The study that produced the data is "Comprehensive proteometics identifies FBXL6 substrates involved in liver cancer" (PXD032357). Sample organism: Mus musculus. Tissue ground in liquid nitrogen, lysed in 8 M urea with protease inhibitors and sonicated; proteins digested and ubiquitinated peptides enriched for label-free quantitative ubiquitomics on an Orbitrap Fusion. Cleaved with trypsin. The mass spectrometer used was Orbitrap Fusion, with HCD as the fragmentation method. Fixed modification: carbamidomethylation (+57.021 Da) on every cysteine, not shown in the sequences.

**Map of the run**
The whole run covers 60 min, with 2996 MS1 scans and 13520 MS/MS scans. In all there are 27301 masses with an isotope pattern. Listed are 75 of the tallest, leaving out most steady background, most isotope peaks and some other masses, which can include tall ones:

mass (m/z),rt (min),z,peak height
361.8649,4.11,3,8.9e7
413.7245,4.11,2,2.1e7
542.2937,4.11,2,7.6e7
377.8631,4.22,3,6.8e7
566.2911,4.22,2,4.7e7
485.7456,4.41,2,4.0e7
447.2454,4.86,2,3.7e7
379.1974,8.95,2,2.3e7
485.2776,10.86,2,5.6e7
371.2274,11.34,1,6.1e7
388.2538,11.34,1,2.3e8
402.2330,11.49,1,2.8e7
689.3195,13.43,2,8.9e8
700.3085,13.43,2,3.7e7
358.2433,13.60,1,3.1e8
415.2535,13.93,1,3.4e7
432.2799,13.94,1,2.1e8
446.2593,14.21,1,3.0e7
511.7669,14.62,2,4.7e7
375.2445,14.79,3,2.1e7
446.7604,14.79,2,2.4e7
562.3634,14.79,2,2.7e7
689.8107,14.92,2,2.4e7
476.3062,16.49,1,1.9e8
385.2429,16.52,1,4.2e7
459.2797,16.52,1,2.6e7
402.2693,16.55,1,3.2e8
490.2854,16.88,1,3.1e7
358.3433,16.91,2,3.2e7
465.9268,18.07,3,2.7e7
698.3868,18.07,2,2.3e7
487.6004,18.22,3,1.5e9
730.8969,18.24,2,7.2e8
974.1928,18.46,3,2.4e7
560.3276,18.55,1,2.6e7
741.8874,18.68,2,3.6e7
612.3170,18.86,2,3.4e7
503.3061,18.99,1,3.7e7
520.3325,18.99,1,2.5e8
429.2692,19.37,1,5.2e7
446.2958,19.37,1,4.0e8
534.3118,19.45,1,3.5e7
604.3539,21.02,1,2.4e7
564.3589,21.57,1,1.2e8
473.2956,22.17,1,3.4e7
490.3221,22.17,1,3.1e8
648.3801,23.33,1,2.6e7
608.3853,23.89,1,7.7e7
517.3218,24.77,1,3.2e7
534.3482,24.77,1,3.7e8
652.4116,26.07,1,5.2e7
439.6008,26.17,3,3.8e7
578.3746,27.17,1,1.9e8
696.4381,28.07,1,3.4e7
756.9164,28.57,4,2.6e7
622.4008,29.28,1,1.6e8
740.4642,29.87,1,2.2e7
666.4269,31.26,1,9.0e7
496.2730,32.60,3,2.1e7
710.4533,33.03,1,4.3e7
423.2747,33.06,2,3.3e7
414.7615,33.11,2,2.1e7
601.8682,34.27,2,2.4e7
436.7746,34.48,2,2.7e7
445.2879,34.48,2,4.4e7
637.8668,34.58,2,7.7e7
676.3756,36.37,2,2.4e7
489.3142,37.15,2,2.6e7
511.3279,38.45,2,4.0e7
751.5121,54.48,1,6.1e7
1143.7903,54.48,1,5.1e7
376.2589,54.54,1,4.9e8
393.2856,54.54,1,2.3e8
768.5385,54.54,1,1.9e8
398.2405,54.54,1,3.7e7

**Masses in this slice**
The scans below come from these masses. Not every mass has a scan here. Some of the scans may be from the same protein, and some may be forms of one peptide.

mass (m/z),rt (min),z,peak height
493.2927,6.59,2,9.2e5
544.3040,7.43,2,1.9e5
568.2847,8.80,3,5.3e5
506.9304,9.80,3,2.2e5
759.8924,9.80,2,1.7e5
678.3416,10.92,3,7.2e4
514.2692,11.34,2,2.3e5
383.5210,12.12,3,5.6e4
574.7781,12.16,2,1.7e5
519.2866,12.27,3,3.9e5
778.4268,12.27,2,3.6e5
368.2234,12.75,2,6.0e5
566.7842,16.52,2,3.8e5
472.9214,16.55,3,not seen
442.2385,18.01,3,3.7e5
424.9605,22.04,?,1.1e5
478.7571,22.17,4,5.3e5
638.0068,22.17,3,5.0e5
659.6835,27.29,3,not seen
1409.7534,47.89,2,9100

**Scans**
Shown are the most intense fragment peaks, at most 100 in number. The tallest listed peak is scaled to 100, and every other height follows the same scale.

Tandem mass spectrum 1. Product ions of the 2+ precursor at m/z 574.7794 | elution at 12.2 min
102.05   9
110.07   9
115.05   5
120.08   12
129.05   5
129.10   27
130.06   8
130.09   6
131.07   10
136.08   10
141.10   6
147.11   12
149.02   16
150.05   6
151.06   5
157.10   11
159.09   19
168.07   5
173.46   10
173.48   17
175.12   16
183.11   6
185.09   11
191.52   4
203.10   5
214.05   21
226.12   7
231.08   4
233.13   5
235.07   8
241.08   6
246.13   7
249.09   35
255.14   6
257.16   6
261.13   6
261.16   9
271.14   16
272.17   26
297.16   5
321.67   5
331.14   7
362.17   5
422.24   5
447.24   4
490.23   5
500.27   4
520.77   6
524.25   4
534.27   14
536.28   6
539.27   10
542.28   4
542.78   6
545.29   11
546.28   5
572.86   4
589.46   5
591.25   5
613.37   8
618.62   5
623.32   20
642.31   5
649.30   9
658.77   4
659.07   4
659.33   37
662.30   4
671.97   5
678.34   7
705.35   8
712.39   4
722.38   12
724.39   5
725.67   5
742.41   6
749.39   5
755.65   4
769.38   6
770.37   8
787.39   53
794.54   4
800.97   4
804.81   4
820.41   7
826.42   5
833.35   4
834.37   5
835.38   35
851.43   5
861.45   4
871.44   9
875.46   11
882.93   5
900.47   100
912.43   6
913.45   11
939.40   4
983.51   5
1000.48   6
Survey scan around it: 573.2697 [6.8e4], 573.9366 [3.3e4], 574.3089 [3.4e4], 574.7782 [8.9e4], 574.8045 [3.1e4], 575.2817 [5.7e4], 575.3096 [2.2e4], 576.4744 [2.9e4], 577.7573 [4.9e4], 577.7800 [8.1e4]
Explained peaks: y1 +R at 175.12, y2 +P at 272.17, y4 +CL at 545.29, y5 +N at 659.33, y6 +Q at 787.39, y7 +L at 900.47, y8++ +M[Oxidation] at 524.25, b2 +TM[Oxidation] at 249.09, b3 +L at 362.17, b4 +Q at 490.23, y2-NH3 at 255.14, y5-NH3 at 642.31, y6-NH3 at 770.37, y8-CH4SO at 983.51, b2-CH4SO at 185.09, b2-H2O at 231.08, parent-CH4SO++ at 542.78
Call: TM[Oxidation]LQNCLPR (confidence 99%)
Source protein: 2-hydroxyacyl-CoA lyase 1 (Hacl1, Q9QXE0)

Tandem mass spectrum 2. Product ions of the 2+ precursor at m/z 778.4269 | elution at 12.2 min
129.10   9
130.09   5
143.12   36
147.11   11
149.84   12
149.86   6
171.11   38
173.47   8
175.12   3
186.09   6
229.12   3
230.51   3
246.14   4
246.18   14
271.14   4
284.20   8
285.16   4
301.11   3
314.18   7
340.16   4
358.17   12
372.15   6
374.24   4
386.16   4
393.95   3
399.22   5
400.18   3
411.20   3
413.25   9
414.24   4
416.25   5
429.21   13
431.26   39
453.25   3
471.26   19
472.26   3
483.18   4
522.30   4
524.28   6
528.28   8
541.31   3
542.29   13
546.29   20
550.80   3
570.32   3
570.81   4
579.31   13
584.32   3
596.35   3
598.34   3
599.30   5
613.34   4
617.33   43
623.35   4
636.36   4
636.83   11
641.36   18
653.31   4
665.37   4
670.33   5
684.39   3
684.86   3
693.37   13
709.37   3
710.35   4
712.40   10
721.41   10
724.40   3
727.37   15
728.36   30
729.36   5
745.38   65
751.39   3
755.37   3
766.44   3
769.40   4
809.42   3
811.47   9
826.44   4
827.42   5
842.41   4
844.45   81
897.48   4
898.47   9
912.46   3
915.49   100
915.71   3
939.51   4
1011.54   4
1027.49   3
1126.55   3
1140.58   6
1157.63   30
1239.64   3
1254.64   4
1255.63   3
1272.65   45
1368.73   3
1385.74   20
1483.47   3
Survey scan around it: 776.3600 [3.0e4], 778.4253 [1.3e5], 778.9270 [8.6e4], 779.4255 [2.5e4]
Explained peaks: y1 +K at 147.11, y2 +V at 246.18, y3 +Q at 374.24, y4 +G at 431.26, y5 +D at 546.29, y6 +A at 617.33, y7 +Q at 745.38, y8 +V at 844.45, y9 +A at 915.49, y10 +K[GG] at 1157.63, y10++ at 579.31, y11 +D at 1272.65, y11++ at 636.83, y12 +L at 1385.74, y12++ at 693.37, b2 +AV at 171.11, b3 +L at 284.20, b4 +D at 399.22, b5 +K[GG] at 641.36, b6 +A at 712.40, b7 +V at 811.47, y1-H2O at 129.10, y1-NH3 at 130.09, y4-H2O at 413.25, y4-NH3 at 414.24, y5-H2O at 528.28, y7-H2O at 727.37, y7-NH3 at 728.36, y8-H2O at 826.44, y8-NH3 at 827.42, y9-H2O at 897.48, y9-NH3 at 898.47, y10-H2O++ at 570.32, y10-NH3++ at 570.81, y11-H2O at 1254.64, y11-NH3 at 1255.63, y12-NH3++ at 684.86, b5-H2O at 623.35, a2 at 143.12, internal GQ at 186.09, internal LD at 229.12, internal GQV at 285.16, internal DGQ at 301.11, internal K[GG]A at 314.18, internal DK[GG] at 358.17, internal QADG at 372.15, internal DGQV at 400.18, internal DK[GG]A at 429.21, internal K[GG]AVQ at 541.31, internal LDK[GG]A at 542.29
Call: AVLDK[GG]AVQADGQVK (confidence 99%)
Source protein: Programmed cell death 6-interacting protein (Pdcd6ip, Q9WU78)

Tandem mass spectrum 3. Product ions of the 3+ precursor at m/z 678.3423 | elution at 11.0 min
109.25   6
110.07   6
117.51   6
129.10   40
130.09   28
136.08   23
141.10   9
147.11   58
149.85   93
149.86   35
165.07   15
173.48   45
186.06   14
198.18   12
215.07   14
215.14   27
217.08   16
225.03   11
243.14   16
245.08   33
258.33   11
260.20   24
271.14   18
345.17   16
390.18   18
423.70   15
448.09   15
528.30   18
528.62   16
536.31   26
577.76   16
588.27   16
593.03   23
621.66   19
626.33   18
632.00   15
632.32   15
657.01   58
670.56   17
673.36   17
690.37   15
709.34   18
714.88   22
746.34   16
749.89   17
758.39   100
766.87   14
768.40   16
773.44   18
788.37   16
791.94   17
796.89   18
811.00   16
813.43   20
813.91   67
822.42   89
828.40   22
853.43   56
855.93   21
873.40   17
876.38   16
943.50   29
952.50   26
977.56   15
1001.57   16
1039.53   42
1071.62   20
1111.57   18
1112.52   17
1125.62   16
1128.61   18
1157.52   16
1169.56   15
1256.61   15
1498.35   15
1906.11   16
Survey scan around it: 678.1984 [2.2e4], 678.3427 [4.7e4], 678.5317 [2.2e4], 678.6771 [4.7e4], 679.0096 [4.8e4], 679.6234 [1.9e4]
Explained peaks: y1 +K at 147.11, y2 +L at 260.20, y9 at 1071.62, y9++ at 536.31, y12++ +NNE at 714.88, y13++ +S at 758.39, y14++ +Q at 822.42, y15++ +K[GG] at 943.50, b2 +M[Oxidation]K[GG] at 390.18, y1-H2O at 129.10, y1-NH3 at 130.09, y14-NH3++ at 813.91, parent-CH4SO+++ at 657.01
Call: M[Oxidation]K[GG]QSNNEANLREEVLK (confidence 90%)
Source protein: Programmed cell death 6-interacting protein (Pdcd6ip, Q9WU78)

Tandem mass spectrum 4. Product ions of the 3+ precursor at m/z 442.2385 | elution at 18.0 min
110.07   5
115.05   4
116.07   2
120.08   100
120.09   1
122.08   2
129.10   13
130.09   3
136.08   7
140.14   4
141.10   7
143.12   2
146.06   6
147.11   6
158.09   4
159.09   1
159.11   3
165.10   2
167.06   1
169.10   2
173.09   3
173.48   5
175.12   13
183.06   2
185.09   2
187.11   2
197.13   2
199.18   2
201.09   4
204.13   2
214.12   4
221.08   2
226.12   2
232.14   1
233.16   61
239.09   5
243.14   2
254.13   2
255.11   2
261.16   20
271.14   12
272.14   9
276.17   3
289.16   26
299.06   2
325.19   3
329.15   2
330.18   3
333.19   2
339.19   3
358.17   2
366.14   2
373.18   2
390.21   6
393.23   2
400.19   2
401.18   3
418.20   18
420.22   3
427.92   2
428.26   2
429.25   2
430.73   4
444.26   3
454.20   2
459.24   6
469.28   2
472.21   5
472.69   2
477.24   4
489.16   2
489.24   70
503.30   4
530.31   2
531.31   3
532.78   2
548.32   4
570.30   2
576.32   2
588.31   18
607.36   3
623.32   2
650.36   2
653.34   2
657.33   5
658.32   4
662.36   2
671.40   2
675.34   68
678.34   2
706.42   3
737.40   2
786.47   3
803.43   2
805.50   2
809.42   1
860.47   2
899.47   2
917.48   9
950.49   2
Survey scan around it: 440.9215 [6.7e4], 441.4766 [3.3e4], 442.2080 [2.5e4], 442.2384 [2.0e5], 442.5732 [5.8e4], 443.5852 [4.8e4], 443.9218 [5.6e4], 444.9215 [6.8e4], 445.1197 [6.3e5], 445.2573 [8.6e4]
Explained peaks: y1 +R at 175.12, y2 +N at 289.16, y3 +E at 418.20, y4 +A at 489.24, y5 +V at 588.31, y6 +S at 675.34, y7 +K[GG] at 917.48, y7++ at 459.24, y8++ +F at 532.78, b2 +FL at 261.16, b4 +FK[GG] at 650.36, b5 +S at 737.40, y1-NH3 at 158.09, y2-NH3 at 272.14, y3-H2O at 400.19, y3-NH3 at 401.18, y4-NH3 at 472.21, y5-H2O at 570.30, y6-H2O at 657.33, y6-NH3 at 658.32, y7-H2O at 899.47, b3-H2O at 390.21, a2 at 233.16, internal SV-CO at 159.11, internal SV-H2O at 169.10, internal AE-CO at 173.09, internal SV at 187.11, internal AE at 201.09, internal K[GG]S at 330.18, internal FK[GG]S at 477.24, internal LFK[GG] at 503.30, internal FK[GG]SV at 576.32, imm. F at 120.08
Call: FLFK[GG]SVAENR (confidence 99%)
Source protein: UbiE1 (Tmt1a, Q1XG79)

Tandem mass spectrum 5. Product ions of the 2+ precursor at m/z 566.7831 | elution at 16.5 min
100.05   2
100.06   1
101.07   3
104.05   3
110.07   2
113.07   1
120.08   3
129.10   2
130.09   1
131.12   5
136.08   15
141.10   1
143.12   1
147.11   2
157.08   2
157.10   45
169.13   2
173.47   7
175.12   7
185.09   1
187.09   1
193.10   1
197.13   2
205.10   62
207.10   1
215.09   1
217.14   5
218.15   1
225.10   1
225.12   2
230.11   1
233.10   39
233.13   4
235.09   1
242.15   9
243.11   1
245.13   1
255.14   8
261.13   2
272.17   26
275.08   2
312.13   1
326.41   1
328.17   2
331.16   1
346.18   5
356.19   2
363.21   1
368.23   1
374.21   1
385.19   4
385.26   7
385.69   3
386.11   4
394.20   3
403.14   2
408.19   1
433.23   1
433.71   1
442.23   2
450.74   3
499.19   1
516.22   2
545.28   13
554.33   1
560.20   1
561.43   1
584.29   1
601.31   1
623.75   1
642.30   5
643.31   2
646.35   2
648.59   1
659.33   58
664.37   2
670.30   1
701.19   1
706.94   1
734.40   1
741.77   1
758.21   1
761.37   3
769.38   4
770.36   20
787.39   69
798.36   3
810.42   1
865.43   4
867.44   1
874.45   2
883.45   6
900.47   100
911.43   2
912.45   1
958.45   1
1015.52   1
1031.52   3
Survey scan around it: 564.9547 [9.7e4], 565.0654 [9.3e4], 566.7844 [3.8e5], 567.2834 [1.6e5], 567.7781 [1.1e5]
Against scan 1, this peptide measures about 15.99 Da lighter. The peaks in common include that scan's y1, y2, y4, y5, y6 and y7. Shifted by that mass: that scan's b2 to 233.10, b3 to 346.18.
Explained peaks: y1 +R at 175.12, y2 +P at 272.17, y3 +L at 385.26, y4 +C at 545.28, y5 +N at 659.33, y6 +Q at 787.39, y6++ at 394.20, y7 +L at 900.47, y7++ at 450.74, y8 +M at 1031.52, b2 +TM at 233.10, b3 +L at 346.18, b8 at 958.45, y2-NH3 at 255.14, y3-NH3 at 368.23, y5-NH3 at 642.30, y6-NH3 at 770.36, y6-NH3++ at 385.69, y7-NH3 at 883.45, y7-NH3++ at 442.23, b2-H2O at 215.09, b3-H2O at 328.17, a2 at 205.10, internal ML-CO at 217.14, internal LQ at 242.15, internal QN at 243.11, internal ML at 245.13, internal NC at 275.08, internal LQN at 356.19, internal QNC at 403.14, internal LQNC at 516.22, imm. Q at 101.07, imm. M at 104.05
Call: TMLQNCLPR (confidence 99%)
Source protein: 2-hydroxyacyl-CoA lyase 1 (Hacl1, Q9QXE0)

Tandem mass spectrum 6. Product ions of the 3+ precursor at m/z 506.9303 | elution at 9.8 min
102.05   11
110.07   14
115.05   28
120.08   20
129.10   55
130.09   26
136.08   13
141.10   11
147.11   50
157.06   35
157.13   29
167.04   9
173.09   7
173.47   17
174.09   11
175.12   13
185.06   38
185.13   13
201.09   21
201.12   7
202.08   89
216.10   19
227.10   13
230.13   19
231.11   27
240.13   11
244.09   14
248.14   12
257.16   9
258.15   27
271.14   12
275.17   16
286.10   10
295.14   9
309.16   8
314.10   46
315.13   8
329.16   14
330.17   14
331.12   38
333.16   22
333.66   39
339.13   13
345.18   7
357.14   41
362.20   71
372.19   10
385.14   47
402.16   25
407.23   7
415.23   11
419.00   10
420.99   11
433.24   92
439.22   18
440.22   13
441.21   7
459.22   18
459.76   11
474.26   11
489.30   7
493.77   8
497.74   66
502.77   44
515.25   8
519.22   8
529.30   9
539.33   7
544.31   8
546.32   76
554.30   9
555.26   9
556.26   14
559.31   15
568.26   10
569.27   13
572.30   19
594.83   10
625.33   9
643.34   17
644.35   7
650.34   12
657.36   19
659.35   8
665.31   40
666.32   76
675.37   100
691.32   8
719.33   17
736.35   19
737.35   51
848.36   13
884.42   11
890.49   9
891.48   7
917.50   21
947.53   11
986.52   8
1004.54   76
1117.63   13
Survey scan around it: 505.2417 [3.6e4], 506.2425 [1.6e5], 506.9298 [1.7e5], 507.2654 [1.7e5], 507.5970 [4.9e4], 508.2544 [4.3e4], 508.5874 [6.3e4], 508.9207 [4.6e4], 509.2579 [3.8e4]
Explained peaks: y1 +K at 147.11, y2 +Q at 275.17, y3 +S at 362.20, y4 +A at 433.24, y5 +L at 546.32, y6 +E at 675.37, y7 +K[GG] at 917.50, y8 +S at 1004.54, y8++ at 502.77, y9 +I at 1117.63, y9++ at 559.31, y10++ +A at 594.83, y11++ +E at 659.35, b2 +SN at 202.08, b3 +E at 331.12, b4 +A at 402.16, y1-H2O at 129.10, y1-NH3 at 130.09, y2-H2O at 257.16, y2-NH3 at 258.15, y3-NH3 at 345.18, y3-NH3++ at 173.09, y4-H2O at 415.23, y5-NH3 at 529.30, y6-H2O at 657.36, y8-H2O at 986.52, y8-H2O++ at 493.77, y11-H2O++ at 650.34, b2-NH3 at 185.06, b3-NH3 at 314.10, b4-NH3 at 385.14, a2 at 174.09, internal AI-CO at 157.13, internal AI at 185.13, internal EA at 201.09, internal IS at 201.12, internal SQ at 216.10, internal NE at 244.09, internal NEA at 315.13, internal K[GG]E at 372.19, internal SK[GG]E at 459.22, internal ISK[GG]E at 572.30, imm. E at 102.05
Call: SNEAISK[GG]ELASQK (confidence 99%)
Source protein: 2-hydroxyacyl-CoA lyase 1 (Hacl1, Q9QXE0)

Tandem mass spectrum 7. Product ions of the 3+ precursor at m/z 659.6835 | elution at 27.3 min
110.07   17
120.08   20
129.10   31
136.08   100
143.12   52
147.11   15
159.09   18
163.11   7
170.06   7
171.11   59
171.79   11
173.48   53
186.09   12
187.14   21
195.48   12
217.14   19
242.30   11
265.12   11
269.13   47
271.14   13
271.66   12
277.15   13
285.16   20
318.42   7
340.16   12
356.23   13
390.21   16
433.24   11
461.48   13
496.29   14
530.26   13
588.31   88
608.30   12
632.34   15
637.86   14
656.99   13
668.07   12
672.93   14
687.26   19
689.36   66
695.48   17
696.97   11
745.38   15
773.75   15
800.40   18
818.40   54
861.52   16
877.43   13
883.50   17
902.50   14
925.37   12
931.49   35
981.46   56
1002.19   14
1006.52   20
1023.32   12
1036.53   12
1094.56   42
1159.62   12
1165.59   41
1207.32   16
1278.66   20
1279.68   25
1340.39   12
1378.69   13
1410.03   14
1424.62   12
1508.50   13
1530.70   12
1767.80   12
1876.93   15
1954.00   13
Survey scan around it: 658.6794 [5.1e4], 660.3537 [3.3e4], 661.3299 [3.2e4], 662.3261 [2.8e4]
Explained peaks: y1 +K at 147.11, y3 +GW at 390.21, y5 +PT at 588.31, y6 +T at 689.36, y7 +E at 818.40, y8 +Y at 981.46, y9 +L at 1094.56, y10 +A at 1165.59, y11 +I at 1278.66, b2 +VA at 171.11, b3 +N at 285.16, b8 at 883.50, y1-H2O at 129.10, y7-H2O at 800.40, b8-H2O++ at 433.24, a2 at 143.12, internal AN at 186.09, internal LY at 277.15, internal K[GG]I at 356.23, imm. Y at 136.08, imm. W at 159.09
Call: VANATK[GG]IALYETPTGWK (confidence 99%)
Source protein: Phosphoglucomutase-1 (Pgm1, Q9D0F9)

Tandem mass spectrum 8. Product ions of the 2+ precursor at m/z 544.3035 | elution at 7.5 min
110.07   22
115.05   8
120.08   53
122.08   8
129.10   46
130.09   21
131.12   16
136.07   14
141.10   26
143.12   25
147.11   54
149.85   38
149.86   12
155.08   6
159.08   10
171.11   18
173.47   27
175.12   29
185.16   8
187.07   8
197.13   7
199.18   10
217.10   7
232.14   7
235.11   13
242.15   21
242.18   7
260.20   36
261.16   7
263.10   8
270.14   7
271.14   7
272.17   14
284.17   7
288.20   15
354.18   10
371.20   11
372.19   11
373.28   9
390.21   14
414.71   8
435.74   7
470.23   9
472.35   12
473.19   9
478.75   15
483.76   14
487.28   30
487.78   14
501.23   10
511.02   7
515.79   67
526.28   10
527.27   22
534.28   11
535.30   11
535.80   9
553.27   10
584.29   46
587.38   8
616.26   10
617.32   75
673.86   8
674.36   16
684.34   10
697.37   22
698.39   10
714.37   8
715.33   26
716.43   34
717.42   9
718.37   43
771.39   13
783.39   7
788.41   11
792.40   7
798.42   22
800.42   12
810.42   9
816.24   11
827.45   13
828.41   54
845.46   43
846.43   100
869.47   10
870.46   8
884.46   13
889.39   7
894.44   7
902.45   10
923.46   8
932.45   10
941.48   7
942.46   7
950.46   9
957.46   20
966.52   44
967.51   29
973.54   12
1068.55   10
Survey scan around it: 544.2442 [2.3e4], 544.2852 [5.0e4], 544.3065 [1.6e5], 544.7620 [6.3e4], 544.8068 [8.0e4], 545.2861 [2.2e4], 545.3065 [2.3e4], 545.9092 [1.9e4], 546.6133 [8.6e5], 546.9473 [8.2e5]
Explained peaks: y1 +K at 147.11, y2 +I at 260.20, y3 +I at 373.28, y4 +V at 472.35, y5 +D at 587.38, y7 +EE at 845.46, b2 +K[GG]E at 372.19, b3 +E at 501.23, b4 +D at 616.26, b5 +V at 715.33, b6 +I at 828.41, b6++ at 414.71, b7 +I at 941.48, y1-H2O at 129.10, y1-NH3 at 130.09, y7-H2O at 827.45, b2-H2O at 354.18, a6 at 800.42, parent-H2O++ at 535.30, internal EEDV at 473.19
Call: K[GG]EEDVIIK (confidence 99%)
Source protein: Solute carrier family 22 (organic cation transporter), member 26 (Slc22a26, Q91WJ2)

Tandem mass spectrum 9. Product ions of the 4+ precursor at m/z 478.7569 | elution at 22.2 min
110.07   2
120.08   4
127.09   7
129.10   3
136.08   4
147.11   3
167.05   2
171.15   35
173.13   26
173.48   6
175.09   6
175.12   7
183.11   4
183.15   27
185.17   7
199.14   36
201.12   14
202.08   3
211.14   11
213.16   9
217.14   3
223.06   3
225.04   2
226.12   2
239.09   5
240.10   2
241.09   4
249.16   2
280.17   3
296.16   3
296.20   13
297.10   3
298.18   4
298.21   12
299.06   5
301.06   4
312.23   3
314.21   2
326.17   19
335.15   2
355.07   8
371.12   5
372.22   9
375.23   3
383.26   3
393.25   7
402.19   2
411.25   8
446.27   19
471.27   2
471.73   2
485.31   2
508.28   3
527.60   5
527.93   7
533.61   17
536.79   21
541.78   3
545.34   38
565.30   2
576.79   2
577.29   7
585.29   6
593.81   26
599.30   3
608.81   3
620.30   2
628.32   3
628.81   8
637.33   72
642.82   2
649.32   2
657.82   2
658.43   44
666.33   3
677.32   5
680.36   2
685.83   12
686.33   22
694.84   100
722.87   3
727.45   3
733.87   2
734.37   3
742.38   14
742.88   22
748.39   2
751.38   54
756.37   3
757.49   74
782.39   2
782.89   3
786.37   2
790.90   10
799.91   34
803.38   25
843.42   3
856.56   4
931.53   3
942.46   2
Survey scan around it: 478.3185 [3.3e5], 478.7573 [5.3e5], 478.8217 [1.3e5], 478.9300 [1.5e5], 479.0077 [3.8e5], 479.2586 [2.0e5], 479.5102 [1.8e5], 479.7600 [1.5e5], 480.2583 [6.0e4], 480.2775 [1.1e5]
Explained peaks: y1 +R at 175.12, y2 +C at 335.15, y3 +K[GG] at 577.29, y5 +PE at 803.38, y5++ at 402.19, y7++ +LR at 536.79, y8++ +N at 593.81, y9++ +S at 637.33, y10++ +D at 694.84, y11++ +L at 751.38, y12++ +P at 799.91, y12+++ at 533.61, b2 +IS at 201.12, b3 +I at 314.21, y6-NH3 at 942.46, y6-NH3++ at 471.73, y8-NH3++ at 585.29, y9-H2O++ at 628.32, y9-NH3++ at 628.81, y10-H2O++ at 685.83, y10-NH3++ at 686.33, y11-H2O++ at 742.38, y11-NH3++ at 742.88, y12-H2O++ at 790.90, b2-H2O at 183.11, b3-H2O at 296.20, b4-H2O at 393.25, a2 at 173.13, internal IP-CO at 183.15, internal SN at 202.08, internal IP at 211.14, internal SIP-H2O at 280.17, internal SIP at 298.18, internal PLD at 326.17, internal SNLR at 471.27
Call: ISIPLDSNLRPEK[GG]CR (confidence 99%)
Source protein: Solute carrier family 22 (organic cation transporter), member 26 (Slc22a26, Q91WJ2)

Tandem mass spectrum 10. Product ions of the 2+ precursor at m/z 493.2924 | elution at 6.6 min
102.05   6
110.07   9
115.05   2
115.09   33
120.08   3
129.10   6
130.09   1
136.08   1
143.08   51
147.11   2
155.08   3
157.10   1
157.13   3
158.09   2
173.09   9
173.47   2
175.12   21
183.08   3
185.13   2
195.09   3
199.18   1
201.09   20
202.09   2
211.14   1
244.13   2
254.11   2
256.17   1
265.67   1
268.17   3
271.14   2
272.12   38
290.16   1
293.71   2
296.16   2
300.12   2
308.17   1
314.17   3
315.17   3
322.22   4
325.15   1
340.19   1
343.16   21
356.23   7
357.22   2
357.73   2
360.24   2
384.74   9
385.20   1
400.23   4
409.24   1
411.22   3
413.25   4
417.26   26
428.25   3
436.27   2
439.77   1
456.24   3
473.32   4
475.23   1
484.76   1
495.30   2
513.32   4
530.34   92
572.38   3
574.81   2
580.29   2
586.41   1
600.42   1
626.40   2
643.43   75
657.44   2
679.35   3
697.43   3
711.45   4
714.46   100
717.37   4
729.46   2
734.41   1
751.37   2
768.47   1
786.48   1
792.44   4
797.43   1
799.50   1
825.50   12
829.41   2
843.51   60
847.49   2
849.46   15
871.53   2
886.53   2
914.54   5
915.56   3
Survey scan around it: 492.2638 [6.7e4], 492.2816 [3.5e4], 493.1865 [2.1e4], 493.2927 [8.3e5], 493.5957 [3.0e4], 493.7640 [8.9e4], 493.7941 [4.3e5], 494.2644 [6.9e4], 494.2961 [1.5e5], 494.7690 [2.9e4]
Explained peaks: y1 +R at 175.12, y2 +K[GG] at 417.26, y3 +L at 530.34, y4 +I at 643.43, y4++ at 322.22, y5 +A at 714.46, y5++ at 357.73, y6 +E at 843.51, y7 +A at 914.54, b2 +AA at 143.08, b3 +E at 272.12, b4 +A at 343.16, b5 +I at 456.24, y1-NH3 at 158.09, y2-NH3 at 400.23, y3-NH3 at 513.32, y4-NH3 at 626.40, y5-NH3 at 697.43, y6-H2O at 825.50, y6-H2O++ at 413.25, b3-H2O at 254.11, b4-H2O at 325.15, a2 at 115.09, a3 at 244.13, a4 at 315.17, a5 at 428.25, internal AI-CO at 157.13, internal AE-CO at 173.09, internal AE-H2O at 183.08, internal AI at 185.13, internal AE at 201.09, internal EAI-H2O at 296.16, internal EAI at 314.17, internal LK[GG] at 356.23, imm. E at 102.05
Call: AAEAILK[GG]R (confidence 95%)
Source protein: Rabankyrin-5 (Ankfy1, Q810B6) (or a close relative)
Probable second peptide in the scan: HGLVNAGYR (2+, m/z 493.76): b2 at 195.09, b3 at 308.17, y5 at 580.29, y6 at 679.35, y7 at 792.44, y8 at 849.46

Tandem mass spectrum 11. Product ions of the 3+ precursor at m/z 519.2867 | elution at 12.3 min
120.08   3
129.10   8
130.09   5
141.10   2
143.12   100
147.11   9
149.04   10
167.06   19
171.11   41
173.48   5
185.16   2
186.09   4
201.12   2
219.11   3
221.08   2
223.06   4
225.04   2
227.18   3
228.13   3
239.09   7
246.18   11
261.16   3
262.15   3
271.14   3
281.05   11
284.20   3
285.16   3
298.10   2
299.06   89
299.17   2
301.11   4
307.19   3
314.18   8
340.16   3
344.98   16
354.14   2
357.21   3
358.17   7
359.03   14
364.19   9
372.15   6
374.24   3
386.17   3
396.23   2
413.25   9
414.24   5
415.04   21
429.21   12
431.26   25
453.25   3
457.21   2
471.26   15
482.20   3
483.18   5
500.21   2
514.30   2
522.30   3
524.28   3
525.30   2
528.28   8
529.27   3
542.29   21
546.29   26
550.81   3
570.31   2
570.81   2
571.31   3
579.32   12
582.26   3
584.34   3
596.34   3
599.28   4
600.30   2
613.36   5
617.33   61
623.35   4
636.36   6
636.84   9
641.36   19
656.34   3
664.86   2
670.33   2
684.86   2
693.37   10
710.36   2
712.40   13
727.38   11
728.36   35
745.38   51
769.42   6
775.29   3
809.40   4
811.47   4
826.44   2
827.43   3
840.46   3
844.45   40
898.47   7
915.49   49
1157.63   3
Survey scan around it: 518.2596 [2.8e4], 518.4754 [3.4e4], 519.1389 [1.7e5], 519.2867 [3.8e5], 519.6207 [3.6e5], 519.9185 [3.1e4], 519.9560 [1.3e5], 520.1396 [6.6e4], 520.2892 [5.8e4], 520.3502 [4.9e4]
The same neutral mass as scan 2, at another charge and at about the same time. The peaks in common include that scan's y6, y7, y8, y9, y10, y10++, y11++ and y12++.
Explained peaks: y1 +K at 147.11, y2 +V at 246.18, y3 +Q at 374.24, y4 +G at 431.26, y5 +D at 546.29, y6 +A at 617.33, y7 +Q at 745.38, y8 +V at 844.45, y9 +A at 915.49, y10 +K[GG] at 1157.63, y10++ at 579.32, y11++ +D at 636.84, y12++ +L at 693.37, b2 +AV at 171.11, b3 +L at 284.20, b5 +DK[GG] at 641.36, b6 +A at 712.40, b7 +V at 811.47, y1-H2O at 129.10, y1-NH3 at 130.09, y3-NH3 at 357.21, y4-H2O at 413.25, y4-NH3 at 414.24, y5-H2O at 528.28, y6-NH3 at 600.30, y7-H2O at 727.38, y7-NH3 at 728.36, y7-H2O++ at 364.19, y8-H2O at 826.44, y8-NH3 at 827.43, y9-NH3 at 898.47, y10-H2O++ at 570.31, y12-NH3++ at 684.86, b5-H2O at 623.35, a2 at 143.12, a5 at 613.36, internal GQ at 186.09, internal VQ at 228.13, internal GQV at 285.16, internal AVQ at 299.17, internal DGQ at 301.11, internal K[GG]A at 314.18, internal DK[GG] at 358.17, internal DK[GG]A at 429.21, internal LDK[GG] at 471.26, internal LDK[GG]A at 542.29, y10-H2O++ isotope at 570.81
Call: AVLDK[GG]AVQADGQVK (confidence 99%)
Source protein: Programmed cell death 6-interacting protein (Pdcd6ip, Q9WU78)

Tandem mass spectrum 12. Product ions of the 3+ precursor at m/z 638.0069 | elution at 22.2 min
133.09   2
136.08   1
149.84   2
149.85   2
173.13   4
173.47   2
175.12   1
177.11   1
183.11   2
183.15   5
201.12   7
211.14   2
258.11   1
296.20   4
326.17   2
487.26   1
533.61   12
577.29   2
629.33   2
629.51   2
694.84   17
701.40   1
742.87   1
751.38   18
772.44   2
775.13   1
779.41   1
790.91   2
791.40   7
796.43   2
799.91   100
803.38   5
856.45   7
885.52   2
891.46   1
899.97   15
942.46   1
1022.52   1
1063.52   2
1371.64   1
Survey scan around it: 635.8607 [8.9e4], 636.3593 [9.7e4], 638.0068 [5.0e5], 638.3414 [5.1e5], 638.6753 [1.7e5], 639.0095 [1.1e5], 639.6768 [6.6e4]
The same neutral mass as scan 9, at another charge and at about the same time. Recurring here: scan 9's b2, y1, y3, y5, y10++, y11++, y12++ and y12+++.
Explained peaks: y1 +R at 175.12, y3 +K[GG]C at 577.29, y5 +PE at 803.38, y10++ at 694.84, y11++ +L at 751.38, y12++ +P at 799.91, y12+++ at 533.61, y13++ +I at 856.45, y14++ +S at 899.97, b2 +IS at 201.12, y6-NH3 at 942.46, y10-NH3 at 1371.64, y11-NH3++ at 742.87, y12-NH3++ at 791.40, b2-H2O at 183.11, b3-H2O at 296.20, a2 at 173.13, internal IP-CO at 183.15, internal IP at 211.14, internal PLD at 326.17
Call: ISIPLDSNLRPEK[GG]CR (confidence 99%)
Source protein: Solute carrier family 22 (organic cation transporter), member 26 (Slc22a26, Q91WJ2)

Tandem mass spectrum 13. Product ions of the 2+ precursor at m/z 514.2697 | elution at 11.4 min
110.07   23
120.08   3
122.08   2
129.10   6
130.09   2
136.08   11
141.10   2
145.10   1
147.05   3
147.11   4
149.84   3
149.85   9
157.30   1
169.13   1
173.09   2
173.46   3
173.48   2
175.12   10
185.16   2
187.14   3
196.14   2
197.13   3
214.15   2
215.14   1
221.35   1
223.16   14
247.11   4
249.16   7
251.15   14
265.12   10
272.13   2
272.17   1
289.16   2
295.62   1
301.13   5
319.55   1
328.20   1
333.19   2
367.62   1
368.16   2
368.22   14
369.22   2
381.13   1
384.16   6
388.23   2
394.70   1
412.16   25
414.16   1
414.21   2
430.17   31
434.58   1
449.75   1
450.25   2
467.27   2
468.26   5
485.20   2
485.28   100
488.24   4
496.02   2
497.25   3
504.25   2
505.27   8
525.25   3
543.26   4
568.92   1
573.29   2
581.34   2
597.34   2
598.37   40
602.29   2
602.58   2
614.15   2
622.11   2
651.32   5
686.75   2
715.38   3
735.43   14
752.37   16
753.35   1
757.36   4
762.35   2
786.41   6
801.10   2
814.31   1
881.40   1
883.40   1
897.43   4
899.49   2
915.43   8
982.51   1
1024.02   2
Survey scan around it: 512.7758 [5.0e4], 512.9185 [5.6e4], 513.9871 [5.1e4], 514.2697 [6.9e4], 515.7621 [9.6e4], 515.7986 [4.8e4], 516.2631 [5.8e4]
Explained peaks: y1 +R at 175.12, y2 +N at 289.16, y3 +V at 388.23, y4 +P at 485.28, y5 +L at 598.37, y6 +H at 735.43, y6++ at 368.22, y7++ +Y at 449.75, b3 +EYH at 430.17, b4 +L at 543.26, b4++ at 272.13, y4-H2O at 467.27, y4-NH3 at 468.26, y5-NH3 at 581.34, b3-H2O at 412.16, b4-H2O at 525.25, a2 at 265.12, parent-H2O++ at 505.27, internal PV-CO at 169.13, internal PV at 197.13, internal HL-CO at 223.16, internal HL at 251.15, internal YH at 301.13, internal YHL at 414.21, imm. H at 110.07, imm. Y at 136.08
Call: EYHLPVNR (confidence 99%)
Source protein: Galactose mutarotase (Galm, Q8K157)
Probable second peptide in the scan: IYTFNQSR (2+, m/z 514.76): y4 at 504.25, y5 at 651.32, y6 at 752.37, y7 at 915.43

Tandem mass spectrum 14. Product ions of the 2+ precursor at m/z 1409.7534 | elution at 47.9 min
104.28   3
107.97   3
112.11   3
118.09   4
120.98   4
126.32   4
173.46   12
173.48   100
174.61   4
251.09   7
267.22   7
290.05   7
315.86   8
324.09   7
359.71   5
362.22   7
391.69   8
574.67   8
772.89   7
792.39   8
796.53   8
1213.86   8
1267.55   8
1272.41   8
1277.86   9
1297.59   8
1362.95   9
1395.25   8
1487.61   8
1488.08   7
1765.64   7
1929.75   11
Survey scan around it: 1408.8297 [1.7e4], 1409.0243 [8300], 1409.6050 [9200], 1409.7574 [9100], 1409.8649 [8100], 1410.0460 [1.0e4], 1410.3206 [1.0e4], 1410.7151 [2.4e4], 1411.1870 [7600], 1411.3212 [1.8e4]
Explained peaks: nothing assigned
Call: no confident match

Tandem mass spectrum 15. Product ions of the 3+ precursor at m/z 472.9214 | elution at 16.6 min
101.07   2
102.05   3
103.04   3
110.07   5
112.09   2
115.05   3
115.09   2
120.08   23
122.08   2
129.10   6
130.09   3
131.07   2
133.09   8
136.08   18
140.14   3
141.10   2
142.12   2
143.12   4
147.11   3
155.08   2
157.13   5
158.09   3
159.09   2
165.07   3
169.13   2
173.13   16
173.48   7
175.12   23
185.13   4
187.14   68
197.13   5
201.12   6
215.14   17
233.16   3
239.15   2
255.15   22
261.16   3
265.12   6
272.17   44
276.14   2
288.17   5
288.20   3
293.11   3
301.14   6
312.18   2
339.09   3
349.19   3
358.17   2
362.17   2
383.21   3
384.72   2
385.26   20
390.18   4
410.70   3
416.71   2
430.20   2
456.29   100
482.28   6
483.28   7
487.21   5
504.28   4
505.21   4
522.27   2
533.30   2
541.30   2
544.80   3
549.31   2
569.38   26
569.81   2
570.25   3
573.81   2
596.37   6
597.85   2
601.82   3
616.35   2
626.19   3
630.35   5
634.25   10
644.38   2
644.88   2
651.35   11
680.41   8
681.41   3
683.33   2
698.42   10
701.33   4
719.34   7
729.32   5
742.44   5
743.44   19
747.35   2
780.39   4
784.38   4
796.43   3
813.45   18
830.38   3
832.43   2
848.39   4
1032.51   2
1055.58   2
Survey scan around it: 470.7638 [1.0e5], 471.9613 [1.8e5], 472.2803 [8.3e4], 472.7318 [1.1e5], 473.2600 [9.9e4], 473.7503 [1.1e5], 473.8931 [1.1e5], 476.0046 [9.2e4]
Explained peaks: y1 +R at 175.12, y2 +P at 272.17, y3 +I at 385.26, y4 +A at 456.29, y5 +I at 569.38, y6 +E at 698.42, y7 +D at 813.45, y8 +K[GG] at 1055.58, y9++ +M[Oxidation] at 601.82, b2 +TI at 215.14, b3 +M[Oxidation] at 362.17, b5 +K[GG]D at 719.34, b8 +EIA at 1032.51, y1-NH3 at 158.09, y2-NH3 at 255.15, y6-H2O at 680.41, y9-CH4SO++ at 569.81, b2-H2O at 197.13, b5-H2O at 701.33, b6-CH4SO at 784.38, b6-H2O at 830.38, a2 at 187.14, internal IA-CO at 157.13, internal IA at 185.13, internal K[GG]D at 358.17, internal M[Oxidation]K[GG]D at 505.21, internal M[Oxidation]K[GG]DE at 634.25, imm. E at 102.05, imm. R-NH3 at 112.09
Call: TIM[Oxidation]K[GG]DEIAIPR (confidence 99%)
Source protein: Solute carrier family 22 (organic cation transporter), member 26 (Slc22a26, Q91WJ2)

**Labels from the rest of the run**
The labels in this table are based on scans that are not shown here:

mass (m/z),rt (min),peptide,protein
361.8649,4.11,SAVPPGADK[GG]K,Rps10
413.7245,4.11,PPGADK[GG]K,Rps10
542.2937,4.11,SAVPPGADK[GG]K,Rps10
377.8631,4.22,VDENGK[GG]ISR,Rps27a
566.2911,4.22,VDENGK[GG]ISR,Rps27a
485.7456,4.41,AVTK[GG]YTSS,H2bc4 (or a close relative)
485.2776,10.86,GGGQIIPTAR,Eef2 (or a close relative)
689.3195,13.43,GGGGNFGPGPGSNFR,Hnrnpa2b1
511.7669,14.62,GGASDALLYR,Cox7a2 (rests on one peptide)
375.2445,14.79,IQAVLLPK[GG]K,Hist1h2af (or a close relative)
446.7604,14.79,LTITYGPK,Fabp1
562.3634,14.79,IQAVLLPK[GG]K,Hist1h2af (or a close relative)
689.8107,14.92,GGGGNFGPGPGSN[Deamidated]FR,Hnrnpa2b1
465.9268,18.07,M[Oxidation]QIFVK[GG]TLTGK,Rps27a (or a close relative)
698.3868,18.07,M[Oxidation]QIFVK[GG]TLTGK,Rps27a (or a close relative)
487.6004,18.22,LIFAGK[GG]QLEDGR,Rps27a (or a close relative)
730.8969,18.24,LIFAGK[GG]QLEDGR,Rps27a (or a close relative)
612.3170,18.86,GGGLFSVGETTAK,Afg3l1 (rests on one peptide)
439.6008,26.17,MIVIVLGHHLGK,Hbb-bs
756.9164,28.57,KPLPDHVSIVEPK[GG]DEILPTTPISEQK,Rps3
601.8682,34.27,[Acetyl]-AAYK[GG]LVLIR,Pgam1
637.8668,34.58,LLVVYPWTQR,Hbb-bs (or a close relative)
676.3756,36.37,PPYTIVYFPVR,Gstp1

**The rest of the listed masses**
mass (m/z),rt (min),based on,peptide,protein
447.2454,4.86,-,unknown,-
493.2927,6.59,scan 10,AAEAILK[GG]R,Ankfy1 (or a close relative)
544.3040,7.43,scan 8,K[GG]EEDVIIK,Slc22a26
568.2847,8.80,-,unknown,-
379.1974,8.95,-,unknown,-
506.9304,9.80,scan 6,SNEAISK[GG]ELASQK,Hacl1
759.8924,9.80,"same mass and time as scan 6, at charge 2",SNEAISK[GG]ELASQK,Hacl1
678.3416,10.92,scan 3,M[Oxidation]K[GG]QSNNEANLREEVLK,Pdcd6ip
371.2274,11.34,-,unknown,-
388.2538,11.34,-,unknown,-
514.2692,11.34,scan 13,EYHLPVNR,Galm
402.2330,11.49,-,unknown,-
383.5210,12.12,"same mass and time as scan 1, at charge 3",TM[Oxidation]LQNCLPR,Hacl1
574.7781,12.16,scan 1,TM[Oxidation]LQNCLPR,Hacl1
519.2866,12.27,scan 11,AVLDK[GG]AVQADGQVK,Pdcd6ip
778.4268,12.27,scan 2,AVLDK[GG]AVQADGQVK,Pdcd6ip
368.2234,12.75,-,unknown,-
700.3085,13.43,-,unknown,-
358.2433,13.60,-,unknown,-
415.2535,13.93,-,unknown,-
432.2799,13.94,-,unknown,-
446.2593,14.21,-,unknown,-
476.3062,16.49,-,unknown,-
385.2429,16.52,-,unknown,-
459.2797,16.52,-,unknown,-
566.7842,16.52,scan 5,TMLQNCLPR,Hacl1
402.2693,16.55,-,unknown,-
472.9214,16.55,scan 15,TIM[Oxidation]K[GG]DEIAIPR,Slc22a26
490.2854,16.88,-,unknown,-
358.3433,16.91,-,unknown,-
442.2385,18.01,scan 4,FLFK[GG]SVAENR,Tmt1a
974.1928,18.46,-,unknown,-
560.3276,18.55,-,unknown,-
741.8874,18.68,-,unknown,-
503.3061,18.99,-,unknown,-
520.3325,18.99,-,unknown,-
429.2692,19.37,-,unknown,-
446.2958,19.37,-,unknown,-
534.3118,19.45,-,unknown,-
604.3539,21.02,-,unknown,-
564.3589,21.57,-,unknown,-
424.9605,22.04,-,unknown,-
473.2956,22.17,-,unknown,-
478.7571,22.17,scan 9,ISIPLDSNLRPEK[GG]CR,Slc22a26
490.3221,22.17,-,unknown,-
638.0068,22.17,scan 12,ISIPLDSNLRPEK[GG]CR,Slc22a26
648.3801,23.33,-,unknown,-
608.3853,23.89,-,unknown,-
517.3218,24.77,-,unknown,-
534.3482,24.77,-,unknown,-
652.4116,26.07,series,"probably an ethoxylated polymer, in a series 44.026 Da apart in neutral mass",-
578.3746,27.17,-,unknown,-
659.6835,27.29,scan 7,VANATK[GG]IALYETPTGWK,Pgm1
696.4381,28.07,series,"probably an ethoxylated polymer, in a series 44.026 Da apart in neutral mass",-
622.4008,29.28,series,"probably an ethoxylated polymer, in a series 44.026 Da apart in neutral mass",-
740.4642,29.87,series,"probably an ethoxylated polymer, in a series 44.026 Da apart in neutral mass",-
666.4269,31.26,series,"probably an ethoxylated polymer, in a series 44.026 Da apart in neutral mass",-
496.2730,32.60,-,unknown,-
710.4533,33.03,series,"probably an ethoxylated polymer, in a series 44.026 Da apart in neutral mass",-
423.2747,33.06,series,"probably an ethoxylated polymer, in a series 44.026 Da apart in neutral mass",-
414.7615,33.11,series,"probably an ethoxylated polymer, in a series 44.026 Da apart in neutral mass",-
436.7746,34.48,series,"probably an ethoxylated polymer, in a series 44.026 Da apart in neutral mass",-
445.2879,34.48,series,"probably an ethoxylated polymer, in a series 44.026 Da apart in neutral mass",-
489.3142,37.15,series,"probably an ethoxylated polymer, in a series 44.026 Da apart in neutral mass",-
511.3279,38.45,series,"probably an ethoxylated polymer, in a series 44.026 Da apart in neutral mass",-
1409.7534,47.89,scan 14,unknown,-
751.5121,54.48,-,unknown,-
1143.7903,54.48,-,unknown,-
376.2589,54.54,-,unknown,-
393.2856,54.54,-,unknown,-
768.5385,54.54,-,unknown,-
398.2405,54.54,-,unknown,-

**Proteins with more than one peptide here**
- Scans 1, 5 and 6: 2 peptides of 2-hydroxyacyl-CoA lyase 1 (Hacl1, Q9QXE0). These scans cover residues 362-374 and 410-418 of its 581 residues.
- Scans 2, 3 and 11: 2 peptides of Programmed cell death 6-interacting protein (Pdcd6ip, Q9WU78). These scans cover residues 497-510 and 639-654 of its 869 residues.
- Scans 8, 9, 12 and 15: 3 peptides of Solute carrier family 22 (organic cation transporter), member 26 (Slc22a26, Q91WJ2). These scans cover residues 75-89, 322-332 and 541-548 of its 552 residues.